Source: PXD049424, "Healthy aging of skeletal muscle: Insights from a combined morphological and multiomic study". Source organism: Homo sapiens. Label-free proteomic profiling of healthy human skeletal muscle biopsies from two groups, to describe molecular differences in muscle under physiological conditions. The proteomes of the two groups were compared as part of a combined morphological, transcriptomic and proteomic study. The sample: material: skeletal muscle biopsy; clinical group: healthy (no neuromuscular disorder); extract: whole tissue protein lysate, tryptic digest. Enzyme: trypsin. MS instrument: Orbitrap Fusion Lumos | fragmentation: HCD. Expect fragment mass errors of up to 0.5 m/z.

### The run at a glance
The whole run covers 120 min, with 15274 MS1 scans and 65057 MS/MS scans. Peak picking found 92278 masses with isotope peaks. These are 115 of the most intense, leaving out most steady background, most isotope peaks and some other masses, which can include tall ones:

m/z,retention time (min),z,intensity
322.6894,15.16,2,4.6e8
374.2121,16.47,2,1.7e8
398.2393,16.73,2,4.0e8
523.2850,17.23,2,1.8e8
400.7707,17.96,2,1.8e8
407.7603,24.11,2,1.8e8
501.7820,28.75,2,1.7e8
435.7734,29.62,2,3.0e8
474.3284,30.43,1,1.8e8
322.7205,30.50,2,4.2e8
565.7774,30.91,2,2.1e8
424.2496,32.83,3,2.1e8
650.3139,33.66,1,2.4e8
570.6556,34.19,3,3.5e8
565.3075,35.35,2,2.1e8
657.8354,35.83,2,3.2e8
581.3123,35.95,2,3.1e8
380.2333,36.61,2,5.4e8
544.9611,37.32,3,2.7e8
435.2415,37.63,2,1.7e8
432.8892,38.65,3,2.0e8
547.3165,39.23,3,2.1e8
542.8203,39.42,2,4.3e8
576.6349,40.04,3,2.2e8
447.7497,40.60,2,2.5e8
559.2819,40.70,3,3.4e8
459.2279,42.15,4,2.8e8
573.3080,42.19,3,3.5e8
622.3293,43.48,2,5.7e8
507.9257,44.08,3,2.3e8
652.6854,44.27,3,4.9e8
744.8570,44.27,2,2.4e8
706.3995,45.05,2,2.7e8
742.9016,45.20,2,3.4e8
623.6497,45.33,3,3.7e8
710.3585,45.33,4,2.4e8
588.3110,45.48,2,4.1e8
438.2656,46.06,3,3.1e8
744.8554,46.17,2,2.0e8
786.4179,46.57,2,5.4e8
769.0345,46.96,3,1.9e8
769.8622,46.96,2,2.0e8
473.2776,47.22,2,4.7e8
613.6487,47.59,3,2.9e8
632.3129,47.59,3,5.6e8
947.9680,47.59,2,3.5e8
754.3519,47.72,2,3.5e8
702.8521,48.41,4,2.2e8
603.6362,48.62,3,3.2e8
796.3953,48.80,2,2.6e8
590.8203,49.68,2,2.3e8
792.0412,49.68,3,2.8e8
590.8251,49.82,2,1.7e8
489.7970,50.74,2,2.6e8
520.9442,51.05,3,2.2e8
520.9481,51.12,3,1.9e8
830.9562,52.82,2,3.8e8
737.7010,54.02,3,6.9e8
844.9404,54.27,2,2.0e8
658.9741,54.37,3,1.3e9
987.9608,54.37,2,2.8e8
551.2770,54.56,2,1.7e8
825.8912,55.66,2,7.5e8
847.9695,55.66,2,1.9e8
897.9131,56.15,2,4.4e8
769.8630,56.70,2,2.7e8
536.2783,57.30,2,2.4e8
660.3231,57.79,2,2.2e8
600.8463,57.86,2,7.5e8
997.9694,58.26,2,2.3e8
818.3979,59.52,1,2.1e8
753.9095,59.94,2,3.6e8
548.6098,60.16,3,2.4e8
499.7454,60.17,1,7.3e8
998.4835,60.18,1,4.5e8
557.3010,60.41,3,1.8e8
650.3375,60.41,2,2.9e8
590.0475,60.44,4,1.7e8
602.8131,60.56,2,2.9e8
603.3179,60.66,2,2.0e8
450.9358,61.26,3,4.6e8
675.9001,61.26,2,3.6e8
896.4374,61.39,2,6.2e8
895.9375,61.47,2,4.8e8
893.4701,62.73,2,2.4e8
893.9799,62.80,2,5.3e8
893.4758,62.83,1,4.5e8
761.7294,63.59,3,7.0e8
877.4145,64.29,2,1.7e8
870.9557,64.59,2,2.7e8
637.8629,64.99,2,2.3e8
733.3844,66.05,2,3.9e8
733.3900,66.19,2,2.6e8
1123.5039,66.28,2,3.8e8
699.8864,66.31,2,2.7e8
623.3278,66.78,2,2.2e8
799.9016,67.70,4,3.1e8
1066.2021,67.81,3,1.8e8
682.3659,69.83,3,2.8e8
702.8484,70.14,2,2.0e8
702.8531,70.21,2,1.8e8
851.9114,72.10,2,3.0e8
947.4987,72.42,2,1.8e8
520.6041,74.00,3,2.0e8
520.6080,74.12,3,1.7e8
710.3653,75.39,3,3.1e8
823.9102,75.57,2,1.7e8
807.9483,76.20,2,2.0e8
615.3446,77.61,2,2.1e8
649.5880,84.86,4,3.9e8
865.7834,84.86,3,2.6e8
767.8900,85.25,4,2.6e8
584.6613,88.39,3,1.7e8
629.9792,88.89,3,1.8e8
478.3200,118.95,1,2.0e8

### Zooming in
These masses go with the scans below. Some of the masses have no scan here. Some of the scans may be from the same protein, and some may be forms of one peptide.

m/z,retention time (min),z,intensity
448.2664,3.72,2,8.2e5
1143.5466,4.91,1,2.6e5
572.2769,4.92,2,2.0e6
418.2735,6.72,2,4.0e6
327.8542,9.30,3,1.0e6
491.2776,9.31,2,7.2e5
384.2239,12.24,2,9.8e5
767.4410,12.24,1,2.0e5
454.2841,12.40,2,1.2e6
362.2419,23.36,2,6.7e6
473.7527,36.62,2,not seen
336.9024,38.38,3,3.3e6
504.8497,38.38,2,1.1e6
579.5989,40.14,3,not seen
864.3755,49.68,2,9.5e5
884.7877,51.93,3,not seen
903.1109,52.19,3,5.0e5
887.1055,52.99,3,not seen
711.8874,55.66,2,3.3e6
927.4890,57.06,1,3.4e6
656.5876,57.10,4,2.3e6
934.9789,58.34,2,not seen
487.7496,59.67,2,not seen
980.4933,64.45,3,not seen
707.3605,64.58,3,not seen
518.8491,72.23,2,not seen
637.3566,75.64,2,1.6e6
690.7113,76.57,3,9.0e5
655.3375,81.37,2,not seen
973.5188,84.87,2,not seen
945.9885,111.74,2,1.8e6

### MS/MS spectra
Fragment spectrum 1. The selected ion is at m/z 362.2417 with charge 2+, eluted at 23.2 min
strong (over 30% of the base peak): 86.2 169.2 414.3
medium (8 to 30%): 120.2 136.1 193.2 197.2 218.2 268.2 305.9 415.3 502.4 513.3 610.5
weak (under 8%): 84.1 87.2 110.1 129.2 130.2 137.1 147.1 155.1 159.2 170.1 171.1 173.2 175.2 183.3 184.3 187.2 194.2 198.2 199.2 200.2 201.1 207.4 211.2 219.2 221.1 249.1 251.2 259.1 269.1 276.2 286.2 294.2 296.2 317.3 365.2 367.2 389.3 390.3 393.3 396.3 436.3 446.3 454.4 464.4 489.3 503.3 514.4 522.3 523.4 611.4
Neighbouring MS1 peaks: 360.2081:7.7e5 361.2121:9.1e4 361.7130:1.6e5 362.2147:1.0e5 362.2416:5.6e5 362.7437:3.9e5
Call: IPVPVAK, 99%
Protein: Titin (TTN, Q8WZ42)
Peak assignments: 147.1 is y1; 193.2 is b2-H2O; 200.2 is y2-H2O; 211.2 is b2; 218.2 is y2; 305.9 is y6++; 317.3 is y3; 389.3 is b4-H2O; 390.3 is b4-H2O isotope; 396.3 is y4-H2O; 414.3 is y4; 415.3 is y4 isotope; 513.3 is y5; 514.4 is y5 isotope; 610.5 is y6; 611.4 is y6 isotope

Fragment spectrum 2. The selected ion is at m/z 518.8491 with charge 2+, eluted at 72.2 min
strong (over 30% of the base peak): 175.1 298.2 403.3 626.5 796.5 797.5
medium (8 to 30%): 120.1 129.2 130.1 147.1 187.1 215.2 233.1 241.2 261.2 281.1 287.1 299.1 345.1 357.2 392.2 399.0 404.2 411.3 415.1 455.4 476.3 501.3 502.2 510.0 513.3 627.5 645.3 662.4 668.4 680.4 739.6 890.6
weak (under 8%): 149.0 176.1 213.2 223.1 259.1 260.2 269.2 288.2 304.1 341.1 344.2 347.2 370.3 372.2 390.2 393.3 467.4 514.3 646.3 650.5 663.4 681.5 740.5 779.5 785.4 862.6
Call: (+27.99)-VIGLLRPLK, 80%
Protein: Titin (TTN, Q8WZ42), if the peptide is right
Peak assignments: 129.2 is y1-H2O; 130.1 is y1-NH3; 147.1 is y1; 213.2 is a2; 223.1 is b2-H2O; 241.2 is b2; 260.2 is y2; 298.2 is b3; 357.2 is y3; 370.3 is y6++; 399.0 is y7++; 411.3 is b4; 455.4 is y8++; 510.0 is prec-H2O++; 513.3 is y4; 514.3 is y4 isotope; 626.5 is y5; 627.5 is y5 isotope; 662.4 is b6-H2O; 680.4 is b6; 681.5 is b6 isotope; 739.6 is y6; 740.5 is y6 isotope; 779.5 is y7-NH3; 796.5 is y7; 797.5 is y7 isotope; 862.6 is a8; 890.6 is b8

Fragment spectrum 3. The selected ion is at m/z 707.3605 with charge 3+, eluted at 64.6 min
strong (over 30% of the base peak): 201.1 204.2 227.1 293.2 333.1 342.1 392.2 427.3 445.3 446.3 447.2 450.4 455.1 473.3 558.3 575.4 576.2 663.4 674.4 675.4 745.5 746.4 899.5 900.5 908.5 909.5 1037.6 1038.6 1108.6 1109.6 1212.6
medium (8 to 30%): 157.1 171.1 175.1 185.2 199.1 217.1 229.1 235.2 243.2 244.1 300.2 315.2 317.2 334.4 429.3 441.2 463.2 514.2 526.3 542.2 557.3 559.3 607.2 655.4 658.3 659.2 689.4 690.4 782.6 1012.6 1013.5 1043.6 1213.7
Call: IKNAMPEDIAEYAVEIEGK, 99%
Protein: Titin (TTN, Q8WZ42)
Peak assignments: 204.2 is y2; 315.2 is y3-H2O; 333.1 is y3; 427.3 is b4; 429.3 is y4-NH3; 446.3 is y4; 450.4 is b8++; 542.2 is b10++; 557.3 is y5-H2O; 558.3 is b5; 559.3 is b5 isotope; 575.4 is y5; 607.2 is b11++; 655.4 is b6; 674.4 is y6; 675.4 is y6 isotope; 745.5 is y7; 746.4 is y7 isotope; 899.5 is b8; 900.5 is b8 isotope; 908.5 is y8; 909.5 is y8 isotope; 1012.6 is b9; 1037.6 is y9; 1038.6 is y9 isotope; 1108.6 is y10; 1109.6 is y10 isotope; 1212.6 is b11; 1213.7 is b11 isotope

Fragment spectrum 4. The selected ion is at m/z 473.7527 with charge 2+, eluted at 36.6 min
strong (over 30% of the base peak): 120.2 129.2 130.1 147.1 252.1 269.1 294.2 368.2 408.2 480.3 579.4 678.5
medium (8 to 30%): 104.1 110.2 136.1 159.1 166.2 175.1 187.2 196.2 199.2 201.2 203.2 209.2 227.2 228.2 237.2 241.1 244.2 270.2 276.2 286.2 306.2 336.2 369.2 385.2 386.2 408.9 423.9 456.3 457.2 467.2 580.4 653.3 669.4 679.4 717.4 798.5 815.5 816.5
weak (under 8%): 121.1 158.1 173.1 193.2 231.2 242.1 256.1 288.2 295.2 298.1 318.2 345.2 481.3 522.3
Call: MHVVWFK, 99%
Protein: Titin (TTN, Q8WZ42)
Peak assignments: 110.2 is imm(H); 120.2 is imm(F); 129.2 is y1-H2O; 147.1 is y1; 159.1 is imm(W); 241.1 is a2; 269.1 is b2; 276.2 is y2-H2O; 294.2 is y2; 368.2 is b3; 369.2 is b3 isotope; 408.2 is y6++; 467.2 is b4; 480.3 is y3; 481.3 is y3 isotope; 579.4 is y4; 580.4 is y4 isotope; 653.3 is b5; 678.5 is y5; 679.4 is y5 isotope; 815.5 is y6

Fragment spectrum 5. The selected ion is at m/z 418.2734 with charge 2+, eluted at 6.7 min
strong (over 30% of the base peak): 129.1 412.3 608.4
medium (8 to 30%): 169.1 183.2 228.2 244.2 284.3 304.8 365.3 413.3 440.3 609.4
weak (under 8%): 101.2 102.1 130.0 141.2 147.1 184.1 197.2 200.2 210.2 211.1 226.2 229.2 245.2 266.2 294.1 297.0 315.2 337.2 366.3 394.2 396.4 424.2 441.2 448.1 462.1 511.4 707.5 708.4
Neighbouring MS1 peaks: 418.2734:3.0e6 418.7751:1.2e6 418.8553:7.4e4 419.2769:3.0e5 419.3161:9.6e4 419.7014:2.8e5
Call: KVPVPAPK, 75% or KVPVPPAK, 15%
Protein: Titin (TTN, Q8WZ42), if the peptide is right
Peak assignments (first sequence): 101.2 is a1; 129.1 is y1-H2O; 147.1 is y1; 200.2 is a2; 210.2 is b2-H2O; 228.2 is b2; 244.2 is y2; 304.8 is y6++; 315.2 is y3; 394.2 is y4-H2O; 412.3 is y4; 413.3 is y4 isotope; 511.4 is y5; 608.4 is y6; 609.4 is y6 isotope; 707.5 is y7; 708.4 is y7 isotope

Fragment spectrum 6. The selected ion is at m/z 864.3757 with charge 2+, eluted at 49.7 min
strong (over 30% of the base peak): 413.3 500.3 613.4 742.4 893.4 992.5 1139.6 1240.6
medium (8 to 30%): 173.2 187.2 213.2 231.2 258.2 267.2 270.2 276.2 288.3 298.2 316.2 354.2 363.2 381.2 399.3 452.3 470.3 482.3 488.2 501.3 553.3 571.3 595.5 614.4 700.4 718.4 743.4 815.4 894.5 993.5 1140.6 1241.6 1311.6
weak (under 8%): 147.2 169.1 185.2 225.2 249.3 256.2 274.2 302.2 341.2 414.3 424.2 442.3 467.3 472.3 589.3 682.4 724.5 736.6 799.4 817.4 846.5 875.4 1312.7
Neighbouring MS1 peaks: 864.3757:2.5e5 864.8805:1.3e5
Call: EGETATFVC(+47.98)ELSHEK, 90%
Protein: Titin (TTN, Q8WZ42)
Peak assignments: 147.2 is y1; 169.1 is b2-H2O; 187.2 is b2; 258.2 is y2-H2O; 276.2 is y2; 288.3 is a3; 298.2 is b3-H2O; 316.2 is b3; 399.3 is b4-H2O; 413.3 is y3; 414.3 is y3 isotope; 470.3 is b5-H2O; 482.3 is y4-H2O; 488.2 is b5; 500.3 is y4; 501.3 is y4 isotope; 571.3 is b6-H2O; 589.3 is b6; 595.5 is y5-H2O; 613.4 is y5; 614.4 is y5 isotope; 718.4 is b7-H2O; 724.5 is y6-H2O; 742.4 is y6; 743.4 is y6 isotope; 817.4 is b8-H2O; 875.4 is y7-H2O; 893.4 is y7; 894.5 is y7 isotope; 992.5 is y8; 993.5 is y8 isotope; 1139.6 is y9; 1140.6 is y9 isotope; 1240.6 is y10; 1241.6 is y10 isotope; 1311.6 is y11; 1312.7 is y11 isotope

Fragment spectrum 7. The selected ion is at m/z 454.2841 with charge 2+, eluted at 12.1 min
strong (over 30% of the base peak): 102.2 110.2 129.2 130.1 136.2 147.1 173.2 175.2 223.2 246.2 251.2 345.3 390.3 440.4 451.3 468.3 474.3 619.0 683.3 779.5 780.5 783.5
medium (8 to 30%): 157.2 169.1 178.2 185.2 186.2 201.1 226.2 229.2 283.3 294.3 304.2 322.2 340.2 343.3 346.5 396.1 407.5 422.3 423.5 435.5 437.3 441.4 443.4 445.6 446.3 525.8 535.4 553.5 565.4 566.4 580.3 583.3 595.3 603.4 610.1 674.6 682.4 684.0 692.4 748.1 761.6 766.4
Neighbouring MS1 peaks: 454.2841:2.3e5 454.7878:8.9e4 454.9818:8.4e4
Call: KPELPPVK, 99%
Protein: Titin (TTN, Q8WZ42)
Peak assignments: 129.2 is y1-H2O; 147.1 is y1; 226.2 is b2; 229.2 is y2-NH3; 246.2 is y2; 343.3 is y3; 390.3 is y7++; 440.4 is y4; 441.4 is y4 isotope; 445.6 is prec-H2O++; 468.3 is b4; 553.5 is y5; 565.4 is b5; 566.4 is b5 isotope; 682.4 is y6; 761.6 is b7; 779.5 is y7; 780.5 is y7 isotope

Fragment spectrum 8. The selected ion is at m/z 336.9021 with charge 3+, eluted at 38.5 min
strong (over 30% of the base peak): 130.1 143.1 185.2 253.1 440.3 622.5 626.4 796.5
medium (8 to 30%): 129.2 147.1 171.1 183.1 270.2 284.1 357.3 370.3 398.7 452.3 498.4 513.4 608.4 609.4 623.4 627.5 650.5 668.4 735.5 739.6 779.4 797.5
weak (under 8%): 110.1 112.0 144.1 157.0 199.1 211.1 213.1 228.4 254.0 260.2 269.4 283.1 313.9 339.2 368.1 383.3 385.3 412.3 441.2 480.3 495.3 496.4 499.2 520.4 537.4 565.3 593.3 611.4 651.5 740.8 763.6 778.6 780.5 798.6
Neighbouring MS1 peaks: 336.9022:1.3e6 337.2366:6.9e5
Call: VIGLLRPLK, 99%
Protein: Titin (TTN, Q8WZ42)
Peak assignments: 129.2 is y1-H2O; 130.1 is y1-NH3; 147.1 is y1; 183.1 is b4-H2O++; 185.2 is a2; 213.1 is b2; 260.2 is y2; 270.2 is b3; 313.9 is y5++; 339.2 is y3-H2O; 357.3 is y3; 370.3 is y6++; 383.3 is b4; 398.7 is y7++; 496.4 is b5; 513.4 is y4; 609.4 is y5-NH3; 626.4 is y5; 627.5 is y5 isotope; 739.6 is y6; 740.8 is y6 isotope; 796.5 is y7; 797.5 is y7 isotope

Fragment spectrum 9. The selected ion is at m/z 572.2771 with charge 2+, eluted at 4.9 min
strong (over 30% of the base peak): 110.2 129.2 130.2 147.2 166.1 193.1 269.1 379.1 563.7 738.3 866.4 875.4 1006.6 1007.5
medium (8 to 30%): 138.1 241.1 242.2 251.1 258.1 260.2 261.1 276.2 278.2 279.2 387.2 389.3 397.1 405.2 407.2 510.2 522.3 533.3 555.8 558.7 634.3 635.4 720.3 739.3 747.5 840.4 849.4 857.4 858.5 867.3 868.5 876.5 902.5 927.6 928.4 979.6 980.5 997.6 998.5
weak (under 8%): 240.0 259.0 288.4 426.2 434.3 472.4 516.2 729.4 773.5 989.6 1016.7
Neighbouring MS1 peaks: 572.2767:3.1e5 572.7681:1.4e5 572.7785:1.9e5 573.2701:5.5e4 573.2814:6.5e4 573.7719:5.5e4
Call: HMQITQEEK, 99%
Protein: Titin (TTN, Q8WZ42)
Peak assignments: 129.2 is y1-H2O; 147.2 is y1; 241.1 is a2; 251.1 is b2-H2O; 269.1 is b2; 276.2 is y2; 379.1 is b3-H2O; 397.1 is b3; 405.2 is y3; 510.2 is b4; 516.2 is y4-NH3; 533.3 is y4; 563.7 is prec-H2O++; 634.3 is y5; 635.4 is y5 isotope; 729.4 is y6-H2O; 747.5 is y6; 840.4 is a7; 857.4 is y7-H2O; 858.5 is y7-NH3; 875.4 is y7; 876.5 is y7 isotope; 980.5 is b8-NH3; 989.6 is y8-NH3; 997.6 is b8; 1006.6 is y8; 1007.5 is y8 isotope

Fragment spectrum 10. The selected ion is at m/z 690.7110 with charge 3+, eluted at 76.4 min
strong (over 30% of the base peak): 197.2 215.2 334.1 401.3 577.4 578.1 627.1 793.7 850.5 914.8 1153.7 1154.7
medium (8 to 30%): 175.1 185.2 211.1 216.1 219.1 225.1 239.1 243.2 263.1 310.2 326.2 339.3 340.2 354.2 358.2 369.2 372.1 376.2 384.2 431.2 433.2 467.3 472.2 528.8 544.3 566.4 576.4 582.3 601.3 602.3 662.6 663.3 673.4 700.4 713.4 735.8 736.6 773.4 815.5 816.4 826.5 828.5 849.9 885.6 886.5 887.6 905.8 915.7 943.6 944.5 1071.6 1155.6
Call: EIELDFAVPLKDVTVPER, 99%
Protein: Titin (TTN, Q8WZ42)
Peak assignments: 175.1 is y1; 215.2 is a2; 243.2 is b2; 354.2 is b3-H2O; 372.1 is b3; 384.2 is y3-NH3; 401.3 is y3; 467.3 is b4-H2O; 528.8 is y9++; 577.4 is y10++; 582.3 is b5-H2O; 601.3 is y5; 602.3 is y5 isotope; 627.1 is y11++; 662.6 is y12++; 700.4 is y6; 735.8 is y13++ or b13++; 793.7 is y14++; 815.5 is y7; 816.4 is y7 isotope; 826.5 is b15-H2O++; 849.9 is y15++; 914.8 is y16++; 943.6 is y8; 944.5 is y8 isotope; 1153.7 is y10; 1154.7 is y10 isotope

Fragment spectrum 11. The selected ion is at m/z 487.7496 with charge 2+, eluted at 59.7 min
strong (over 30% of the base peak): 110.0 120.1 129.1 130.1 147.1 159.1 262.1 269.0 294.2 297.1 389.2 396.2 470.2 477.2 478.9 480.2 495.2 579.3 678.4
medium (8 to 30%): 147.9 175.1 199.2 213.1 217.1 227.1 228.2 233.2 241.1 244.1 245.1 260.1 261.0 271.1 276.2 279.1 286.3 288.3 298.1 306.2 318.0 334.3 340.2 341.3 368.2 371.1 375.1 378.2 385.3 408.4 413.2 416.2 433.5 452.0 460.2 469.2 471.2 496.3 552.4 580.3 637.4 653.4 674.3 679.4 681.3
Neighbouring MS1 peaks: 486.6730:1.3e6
Against scan 4, this peptide measures about 27.99 Da heavier. Recurring here: that scan's y1, y2, y3, y4, y5 and y6++. Moved by the same mass: that scan's b2 to 297.1, b3 to 396.2, b4 to 495.2, b5 to 681.3.
Call: (+27.99)-MHVVWFK, 80%
Protein: Titin (TTN, Q8WZ42), if the peptide is right
Peak assignments: 110.0 is imm(H); 120.1 is imm(F); 129.1 is y1-H2O; 147.1 is y1; 159.1 is imm(W); 269.0 is a2; 276.2 is y2-H2O; 279.1 is b2-H2O; 294.2 is y2; 297.1 is b2; 368.2 is a3; 378.2 is b3-H2O; 396.2 is b3; 408.4 is y6++; 477.2 is b4-H2O; 478.9 is prec-H2O++; 480.2 is y3; 495.2 is b4; 496.3 is b4 isotope; 579.3 is y4; 580.3 is y4 isotope; 678.4 is y5; 679.4 is y5 isotope; 681.3 is b5

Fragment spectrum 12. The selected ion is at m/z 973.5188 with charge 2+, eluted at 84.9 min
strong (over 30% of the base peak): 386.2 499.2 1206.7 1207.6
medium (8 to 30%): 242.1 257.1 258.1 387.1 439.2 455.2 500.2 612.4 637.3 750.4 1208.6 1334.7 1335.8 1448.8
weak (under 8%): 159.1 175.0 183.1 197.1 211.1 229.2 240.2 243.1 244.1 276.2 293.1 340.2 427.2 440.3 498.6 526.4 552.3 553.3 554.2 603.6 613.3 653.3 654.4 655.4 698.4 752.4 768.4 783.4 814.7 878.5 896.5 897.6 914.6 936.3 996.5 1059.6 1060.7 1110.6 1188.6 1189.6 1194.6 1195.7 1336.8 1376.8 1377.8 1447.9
Call: (+27.99)-EVELLKPIEDVTIYEK, 90%
Protein: Titin (TTN, Q8WZ42)
Peak assignments: 229.2 is a2; 257.1 is b2; 276.2 is y2; 386.2 is b3; 387.1 is b3 isotope; 439.2 is y3; 440.3 is y3 isotope; 499.2 is b4; 500.2 is b4 isotope; 552.3 is y4; 612.4 is b5; 613.3 is b5 isotope; 653.3 is y5; 654.4 is y5 isotope; 752.4 is y6; 996.5 is y8; 1188.6 is y10-H2O; 1194.6 is b10; 1206.7 is y10; 1207.6 is y10 isotope; 1334.7 is y11; 1335.8 is y11 isotope; 1376.8 is b12-H2O; 1447.9 is y12

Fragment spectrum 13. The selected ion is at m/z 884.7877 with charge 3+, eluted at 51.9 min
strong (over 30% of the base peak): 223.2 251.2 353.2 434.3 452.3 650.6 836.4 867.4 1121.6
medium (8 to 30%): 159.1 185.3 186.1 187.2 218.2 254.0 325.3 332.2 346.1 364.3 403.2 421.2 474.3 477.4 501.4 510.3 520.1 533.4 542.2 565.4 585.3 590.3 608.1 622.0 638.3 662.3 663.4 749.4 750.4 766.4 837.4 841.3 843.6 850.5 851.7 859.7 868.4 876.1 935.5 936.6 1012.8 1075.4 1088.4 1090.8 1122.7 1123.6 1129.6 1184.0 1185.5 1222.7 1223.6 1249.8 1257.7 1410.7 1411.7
Call: HILILHNC(+57.02)QLGMTGEVSFQAANAK, 99%
Protein: Titin (TTN, Q8WZ42)
Peak assignments: 218.2 is y2; 223.2 is a2; 251.2 is b2; 332.2 is y3; 364.3 is b3; 403.2 is y4; 421.2 is b7++; 474.3 is y5; 477.4 is b4; 501.4 is b8++; 565.4 is b9++; 585.3 is y6-NH3; 590.3 is b5; 622.0 is b10++; 650.6 is b11++; 749.4 is y7; 766.4 is b13++; 836.4 is y8; 837.4 is y8 isotope; 850.5 is b15-H2O++; 859.7 is b15++; 935.5 is y9; 936.6 is y9 isotope; 1088.4 is y20++; 1121.6 is y11; 1122.7 is y11 isotope; 1129.6 is b9; 1222.7 is y12; 1223.6 is y12 isotope; 1410.7 is y14; 1411.7 is y14 isotope

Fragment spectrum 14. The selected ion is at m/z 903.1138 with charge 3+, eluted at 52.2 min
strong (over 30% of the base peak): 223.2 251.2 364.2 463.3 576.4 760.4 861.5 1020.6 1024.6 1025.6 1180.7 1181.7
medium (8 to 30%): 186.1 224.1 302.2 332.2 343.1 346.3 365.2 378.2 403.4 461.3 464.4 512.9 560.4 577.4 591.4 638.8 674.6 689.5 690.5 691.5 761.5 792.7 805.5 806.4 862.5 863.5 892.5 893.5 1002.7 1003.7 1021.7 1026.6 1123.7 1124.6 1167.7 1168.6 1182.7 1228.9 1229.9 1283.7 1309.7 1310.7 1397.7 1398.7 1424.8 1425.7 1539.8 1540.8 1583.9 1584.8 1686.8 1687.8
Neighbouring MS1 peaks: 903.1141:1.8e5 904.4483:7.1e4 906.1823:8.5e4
Call: HILVINDSQFDDEGVYTAEVEGKK via the M+1 peak, 85%
Protein: Titin (TTN, Q8WZ42)
Peak assignments: 223.2 is a2; 251.2 is b2; 332.2 is y3; 364.2 is b3; 365.2 is b3 isotope; 403.4 is b7++; 461.3 is y4; 463.3 is b4; 464.4 is b4 isotope; 512.9 is y9++; 560.4 is y5; 576.4 is b5; 689.5 is y6; 690.5 is b6 or b12-H2O++; 760.4 is y7; 761.5 is y7 isotope; 792.7 is b14++; 805.5 is b7; 861.5 is y8; 862.5 is y8 isotope; 892.5 is b8; 1002.7 is b9-H2O; 1003.7 is b9-H2O isotope; 1020.6 is b9; 1021.7 is b9 isotope; 1024.6 is y9; 1025.6 is y9 isotope; 1123.7 is y10 or b20++; 1167.7 is b10; 1180.7 is y11; 1181.7 is y11 isotope; 1228.9 is y22++; 1309.7 is y12; 1310.7 is y12 isotope; 1397.7 is b12; 1398.7 is b12 isotope; 1424.8 is y13; 1539.8 is y14; 1583.9 is b14; 1686.8 is y15

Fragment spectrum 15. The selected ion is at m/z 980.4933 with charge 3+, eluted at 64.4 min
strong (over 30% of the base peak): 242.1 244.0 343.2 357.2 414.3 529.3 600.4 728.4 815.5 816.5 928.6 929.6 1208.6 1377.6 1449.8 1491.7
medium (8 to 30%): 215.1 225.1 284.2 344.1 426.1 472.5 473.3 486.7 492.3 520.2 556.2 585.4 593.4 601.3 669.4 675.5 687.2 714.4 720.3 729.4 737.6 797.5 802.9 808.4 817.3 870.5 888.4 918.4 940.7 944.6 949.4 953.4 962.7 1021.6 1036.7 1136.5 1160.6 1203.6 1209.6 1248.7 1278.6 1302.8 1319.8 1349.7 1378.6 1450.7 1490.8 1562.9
Call: LQDYTGVEKDEVILQC(+47.98)EISKADAPVK, 85%
Protein: Titin (TTN, Q8WZ42)
Peak assignments: 225.1 is b2-NH3; 242.1 is b2; 343.2 is y3; 357.2 is b3; 414.3 is y4; 492.3 is a4; 520.2 is b4; 529.3 is y5; 600.4 is y6; 601.3 is y6 isotope; 728.4 is y7; 797.5 is y8-H2O; 802.9 is b14++; 815.5 is y8; 816.5 is y8 isotope; 888.4 is b8-H2O; 928.6 is y9; 944.6 is y17-H2O++; 953.4 is y17++; 1208.6 is y11; 1209.6 is y11 isotope; 1278.6 is b11; 1349.7 is y24++ or a12; 1377.6 is b12; 1378.6 is b12 isotope; 1449.8 is y13; 1450.7 is y13 isotope; 1490.8 is b13; 1491.7 is b13 isotope; 1562.9 is y14

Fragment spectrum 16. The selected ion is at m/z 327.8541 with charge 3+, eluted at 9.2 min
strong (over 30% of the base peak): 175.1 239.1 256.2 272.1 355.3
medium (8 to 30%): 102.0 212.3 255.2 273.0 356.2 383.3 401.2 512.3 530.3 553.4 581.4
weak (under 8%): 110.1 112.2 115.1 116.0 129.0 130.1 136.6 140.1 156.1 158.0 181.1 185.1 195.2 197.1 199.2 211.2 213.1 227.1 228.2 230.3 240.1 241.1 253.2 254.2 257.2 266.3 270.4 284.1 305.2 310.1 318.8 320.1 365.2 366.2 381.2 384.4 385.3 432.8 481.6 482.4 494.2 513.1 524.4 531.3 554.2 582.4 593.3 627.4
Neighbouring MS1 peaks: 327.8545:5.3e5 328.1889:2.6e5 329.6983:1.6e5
Call: VRVPEEPR, 99%
Protein: Titin (TTN, Q8WZ42)
Peak assignments: 175.1 is y1; 239.1 is b2-NH3; 255.2 is y2-NH3; 256.2 is b2; 272.1 is y2; 355.3 is b3; 356.2 is b3 isotope; 383.3 is y3-H2O; 384.4 is y3-H2O isotope; 401.2 is y3; 530.3 is y4; 531.3 is y4 isotope; 553.4 is a5; 581.4 is b5; 582.4 is b5 isotope

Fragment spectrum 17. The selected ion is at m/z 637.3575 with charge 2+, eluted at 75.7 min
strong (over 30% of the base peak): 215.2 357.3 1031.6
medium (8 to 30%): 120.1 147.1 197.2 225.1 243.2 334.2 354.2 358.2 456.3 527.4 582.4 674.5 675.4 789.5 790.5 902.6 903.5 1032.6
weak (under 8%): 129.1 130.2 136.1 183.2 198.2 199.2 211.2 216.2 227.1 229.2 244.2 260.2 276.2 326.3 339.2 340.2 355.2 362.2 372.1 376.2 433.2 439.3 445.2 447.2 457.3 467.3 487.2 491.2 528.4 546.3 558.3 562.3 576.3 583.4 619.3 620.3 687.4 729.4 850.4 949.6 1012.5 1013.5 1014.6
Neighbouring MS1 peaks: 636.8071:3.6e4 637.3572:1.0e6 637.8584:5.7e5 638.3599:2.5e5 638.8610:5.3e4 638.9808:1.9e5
Compared with scan 10, the neutral mass is about 796.41 Da lighter. Shared peaks include that scan's b2 and b3. Shifted by that mass: that scan's y8 to 147.1 (y1 here), y10 to 357.3 (y3 here).
Call: EIELDFAVPLK, 99%
Protein: Titin (TTN, Q8WZ42)
Peak assignments: 120.1 is imm(F); 129.1 is y1-H2O; 147.1 is y1; 215.2 is a2; 225.1 is b2-H2O; 243.2 is b2; 260.2 is y2; 339.2 is y3-H2O; 340.2 is y3-NH3; 354.2 is b3-H2O; 357.3 is y3; 358.2 is y3 isotope; 372.1 is b3; 439.3 is y4-NH3; 456.3 is y4; 467.3 is b4-H2O; 527.4 is y5; 528.4 is y5 isotope; 582.4 is b5-H2O; 583.4 is b5-H2O isotope; 674.5 is y6; 675.4 is y6 isotope; 729.4 is b6-H2O; 789.5 is y7; 790.5 is y7 isotope; 902.6 is y8; 903.5 is y8 isotope; 1013.5 is y9-H2O; 1031.6 is y9; 1032.6 is y9 isotope

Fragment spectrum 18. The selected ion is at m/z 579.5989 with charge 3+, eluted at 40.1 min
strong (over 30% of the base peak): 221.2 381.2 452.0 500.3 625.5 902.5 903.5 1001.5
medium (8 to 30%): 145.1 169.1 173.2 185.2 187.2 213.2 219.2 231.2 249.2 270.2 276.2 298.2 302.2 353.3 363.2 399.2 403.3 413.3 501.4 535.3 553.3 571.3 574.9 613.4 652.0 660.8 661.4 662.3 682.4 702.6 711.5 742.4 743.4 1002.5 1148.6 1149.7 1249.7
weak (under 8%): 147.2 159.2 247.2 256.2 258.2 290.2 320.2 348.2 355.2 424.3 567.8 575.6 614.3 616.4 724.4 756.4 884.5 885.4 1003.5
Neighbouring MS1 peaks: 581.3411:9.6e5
Relative to scan 6, the neutral mass is about 9.04 Da heavier. Recurring here: that scan's b2, y1, y2, y3, y4, y5 and y6. Moved by the same mass: that scan's y7 to 902.5, y8 to 1001.5, y9 to 1148.6, y10 to 1249.7.
Call: EGETATFVC(+57.02)ELSHEK, 99%
Protein: Titin (TTN, Q8WZ42)
Peak assignments: 147.2 is y1; 159.2 is a2; 169.1 is b2-H2O; 187.2 is b2; 258.2 is y2-H2O; 276.2 is y2; 298.2 is b3-H2O; 399.2 is b4-H2O; 413.3 is y3; 452.0 is y7++; 500.3 is y4; 571.3 is b6-H2O; 574.9 is y9++; 613.4 is y5; 614.3 is y5 isotope; 616.4 is y10-H2O++; 625.5 is y10++; 652.0 is y11-H2O++; 660.8 is y11++; 702.6 is y12-H2O++; 711.5 is y12++; 724.4 is y6-H2O; 742.4 is y6; 743.4 is y6 isotope; 884.5 is y7-H2O; 902.5 is y7; 903.5 is y7 isotope; 1001.5 is y8; 1002.5 is y8 isotope; 1148.6 is y9; 1149.7 is y9 isotope; 1249.7 is y10

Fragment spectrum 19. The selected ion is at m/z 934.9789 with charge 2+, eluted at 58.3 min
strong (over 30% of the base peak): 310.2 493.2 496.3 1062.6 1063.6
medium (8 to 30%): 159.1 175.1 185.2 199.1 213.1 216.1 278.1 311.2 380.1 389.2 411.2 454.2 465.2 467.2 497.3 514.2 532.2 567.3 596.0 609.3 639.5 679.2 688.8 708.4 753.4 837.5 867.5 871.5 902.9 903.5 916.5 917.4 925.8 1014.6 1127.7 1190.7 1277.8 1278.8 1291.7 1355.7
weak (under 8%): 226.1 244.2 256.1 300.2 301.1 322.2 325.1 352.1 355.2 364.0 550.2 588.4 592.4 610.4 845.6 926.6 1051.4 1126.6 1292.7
Call: LVC(+47.98)EVSKPGAEVIWYK, 90%
Protein: Titin (TTN, Q8WZ42)
Peak assignments: 159.1 is imm(W); 185.2 is a2; 213.1 is b2; 310.2 is y2; 465.2 is a4; 493.2 is b4; 496.3 is y3; 497.3 is y3 isotope; 596.0 is y10++; 609.3 is y4; 610.4 is y4 isotope; 639.5 is y11++; 708.4 is y5; 753.4 is y13++; 837.5 is y6; 1014.6 is b10-H2O; 1062.6 is y9; 1063.6 is y9 isotope; 1190.7 is y10; 1277.8 is y11; 1278.8 is y11 isotope; 1355.7 is b13-H2O

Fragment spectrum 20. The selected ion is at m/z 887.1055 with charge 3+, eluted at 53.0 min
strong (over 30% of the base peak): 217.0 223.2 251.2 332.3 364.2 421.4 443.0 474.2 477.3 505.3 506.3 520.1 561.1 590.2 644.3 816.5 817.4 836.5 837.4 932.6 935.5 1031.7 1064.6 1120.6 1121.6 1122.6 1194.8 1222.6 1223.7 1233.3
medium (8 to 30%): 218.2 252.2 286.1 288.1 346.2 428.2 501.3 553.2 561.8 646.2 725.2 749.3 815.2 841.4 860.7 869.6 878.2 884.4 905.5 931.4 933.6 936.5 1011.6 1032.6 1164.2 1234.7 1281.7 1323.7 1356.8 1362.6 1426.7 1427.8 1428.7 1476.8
Relative to scan 13, this peptide measures about 6.95 Da heavier. Recurring here: that scan's y2, y3, y5, y7, y8, y9, y11 and y12.
Call: HILILHNC(+47.98)QLGM(+15.99)TGEVSFQAANAK, 85%
Protein: Titin (TTN, Q8WZ42)
Peak assignments: 218.2 is y2; 223.2 is a2; 251.2 is b2; 332.3 is y3; 346.2 is b3-H2O; 364.2 is b3; 421.4 is b7++; 474.2 is y5; 477.3 is b4; 749.3 is y7; 836.5 is y8; 841.4 is b7 or y23+++; 935.5 is y9; 936.5 is y9 isotope; 1064.6 is y10; 1120.6 is b9; 1121.6 is y11; 1122.6 is y11 isotope; 1222.6 is y12; 1426.7 is y14; 1427.8 is y14 isotope

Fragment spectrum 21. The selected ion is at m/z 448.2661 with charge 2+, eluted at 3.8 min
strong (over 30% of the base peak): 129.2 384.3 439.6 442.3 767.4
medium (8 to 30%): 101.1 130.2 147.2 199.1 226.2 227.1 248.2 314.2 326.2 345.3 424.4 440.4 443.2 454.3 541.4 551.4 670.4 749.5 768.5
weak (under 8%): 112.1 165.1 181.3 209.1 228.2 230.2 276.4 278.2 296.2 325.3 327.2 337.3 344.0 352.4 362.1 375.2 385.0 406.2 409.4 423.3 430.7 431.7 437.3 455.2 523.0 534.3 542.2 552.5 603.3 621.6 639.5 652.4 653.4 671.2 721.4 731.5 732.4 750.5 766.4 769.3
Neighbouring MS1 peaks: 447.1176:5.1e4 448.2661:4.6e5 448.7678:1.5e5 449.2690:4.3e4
Call: KPEVPPTK, 99%
Protein: Titin (TTN, Q8WZ42)
Peak assignments: 101.1 is a1; 129.2 is y1-H2O; 147.2 is y1; 209.1 is b2-NH3; 226.2 is b2; 230.2 is y2-H2O; 248.2 is y2; 337.3 is b3-H2O; 345.3 is y3; 384.3 is y7++; 424.4 is y4-H2O; 437.3 is b4-NH3; 439.6 is prec-H2O++; 442.3 is y4; 443.2 is y4 isotope; 454.3 is b4; 455.2 is b4 isotope; 534.3 is b5-NH3; 541.4 is y5; 542.2 is y5 isotope; 551.4 is b5; 552.5 is b5 isotope; 652.4 is y6-H2O; 670.4 is y6; 671.2 is y6 isotope; 731.5 is b7-H2O; 749.5 is b7; 750.5 is b7 isotope; 767.4 is y7; 768.5 is y7 isotope

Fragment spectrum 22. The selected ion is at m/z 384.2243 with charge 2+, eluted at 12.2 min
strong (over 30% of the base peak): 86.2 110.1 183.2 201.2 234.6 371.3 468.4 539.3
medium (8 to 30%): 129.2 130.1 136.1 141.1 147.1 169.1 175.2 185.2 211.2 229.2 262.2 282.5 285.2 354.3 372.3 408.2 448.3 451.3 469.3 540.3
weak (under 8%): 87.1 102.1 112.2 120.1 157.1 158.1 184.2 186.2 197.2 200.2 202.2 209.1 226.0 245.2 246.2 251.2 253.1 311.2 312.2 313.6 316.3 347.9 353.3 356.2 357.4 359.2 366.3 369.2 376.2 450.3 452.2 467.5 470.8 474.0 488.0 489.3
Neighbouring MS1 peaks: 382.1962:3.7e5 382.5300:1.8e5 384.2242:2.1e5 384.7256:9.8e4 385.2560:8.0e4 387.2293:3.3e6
Call: EVAPPVR, 90%
Protein: Titin (TTN, Q8WZ42)
Peak assignments: 102.1 is a1; 175.2 is y1; 201.2 is a2; 211.2 is b2-H2O; 229.2 is b2; 234.6 is y4++; 353.3 is y3-H2O; 354.3 is y3-NH3; 369.2 is a4; 371.3 is y3; 372.3 is y3 isotope; 451.3 is y4-NH3; 468.4 is y4; 469.3 is y4 isotope; 539.3 is y5; 540.3 is y5 isotope

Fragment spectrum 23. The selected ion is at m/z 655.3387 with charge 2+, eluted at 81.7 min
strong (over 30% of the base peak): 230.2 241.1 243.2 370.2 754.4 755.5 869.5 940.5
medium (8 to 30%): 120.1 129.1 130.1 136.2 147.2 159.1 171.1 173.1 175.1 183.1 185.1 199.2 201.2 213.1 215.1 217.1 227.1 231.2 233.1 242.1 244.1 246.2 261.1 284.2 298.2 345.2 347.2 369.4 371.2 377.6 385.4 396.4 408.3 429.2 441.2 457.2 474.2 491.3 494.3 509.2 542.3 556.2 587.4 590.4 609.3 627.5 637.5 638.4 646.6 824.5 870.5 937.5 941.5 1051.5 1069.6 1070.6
Call: (+27.99)-VLEADPYFTVK, 85%
Protein: Titin (TTN, Q8WZ42)
Peak assignments: 120.1 is imm(F); 129.1 is y1-H2O; 136.2 is imm(Y); 147.2 is y1; 213.1 is a2; 241.1 is b2; 246.2 is y2; 347.2 is y3; 370.2 is b3; 371.2 is b3 isotope; 441.2 is b4; 494.3 is y4; 556.2 is b5; 646.6 is prec-H2O++; 754.4 is y6; 755.5 is y6 isotope; 869.5 is y7; 870.5 is y7 isotope; 940.5 is y8; 941.5 is y8 isotope; 1051.5 is y9-H2O; 1069.6 is y9; 1070.6 is y9 isotope

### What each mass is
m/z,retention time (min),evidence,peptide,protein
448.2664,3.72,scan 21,KPEVPPTK,TTN
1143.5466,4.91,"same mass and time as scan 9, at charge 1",HMQITQEEK,TTN
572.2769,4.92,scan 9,HMQITQEEK,TTN
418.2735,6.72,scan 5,KVPVPAPK (uncertain),"TTN, if the peptide is right"
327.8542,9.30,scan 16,VRVPEEPR,TTN
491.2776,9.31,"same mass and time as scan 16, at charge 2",VRVPEEPR,TTN
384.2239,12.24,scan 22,EVAPPVR,TTN
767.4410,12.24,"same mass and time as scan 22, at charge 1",EVAPPVR,TTN
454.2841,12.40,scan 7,KPELPPVK,TTN
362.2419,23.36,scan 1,IPVPVAK,TTN
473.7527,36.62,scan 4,MHVVWFK,TTN
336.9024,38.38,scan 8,VIGLLRPLK,TTN
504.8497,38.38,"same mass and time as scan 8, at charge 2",VIGLLRPLK,TTN
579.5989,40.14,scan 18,EGETATFVC(+57.02)ELSHEK,TTN
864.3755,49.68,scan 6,EGETATFVC(+47.98)ELSHEK,TTN
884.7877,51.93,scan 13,HILILHNC(+57.02)QLGMTGEVSFQAANAK,TTN
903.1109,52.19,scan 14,HILVINDSQFDDEGVYTAEVEGKK via the M+1 peak,TTN
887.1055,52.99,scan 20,HILILHNC(+47.98)QLGM(+15.99)TGEVSFQAANAK,TTN
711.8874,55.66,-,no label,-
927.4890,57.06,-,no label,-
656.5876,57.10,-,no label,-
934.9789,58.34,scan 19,LVC(+47.98)EVSKPGAEVIWYK,TTN
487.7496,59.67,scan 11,(+27.99)-MHVVWFK (uncertain),"TTN, if the peptide is right"
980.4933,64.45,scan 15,LQDYTGVEKDEVILQC(+47.98)EISKADAPVK,TTN
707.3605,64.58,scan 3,IKNAMPEDIAEYAVEIEGK,TTN
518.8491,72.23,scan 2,(+27.99)-VIGLLRPLK (uncertain),"TTN, if the peptide is right"
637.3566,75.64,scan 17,EIELDFAVPLK,TTN
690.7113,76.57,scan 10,EIELDFAVPLKDVTVPER,TTN
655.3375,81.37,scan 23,(+27.99)-VLEADPYFTVK,TTN
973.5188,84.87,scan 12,(+27.99)-EVELLKPIEDVTIYEK,TTN
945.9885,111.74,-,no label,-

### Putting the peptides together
- Scans 1, 3, 4, 6, 7, 8, 9, 10, 12, 13, 14, 15, 16, 17, 18, 19, 20, 21, 22 and 23: 18 peptides of Titin (TTN, Q8WZ42). These scans cover residues 10284-10290, 10567-10575, 10816-10822, 11409-11416, 11472-11479, 11640-11647, 12293-12311, 12323-12338, 12410-12427, 12466-12489, 12514-12535, 12585-12595, 12732-12755, 12951-12976, 13122-13130 and 13409-13424 of its 34350 residues. Scans 2, 5 and 11 may belong here too.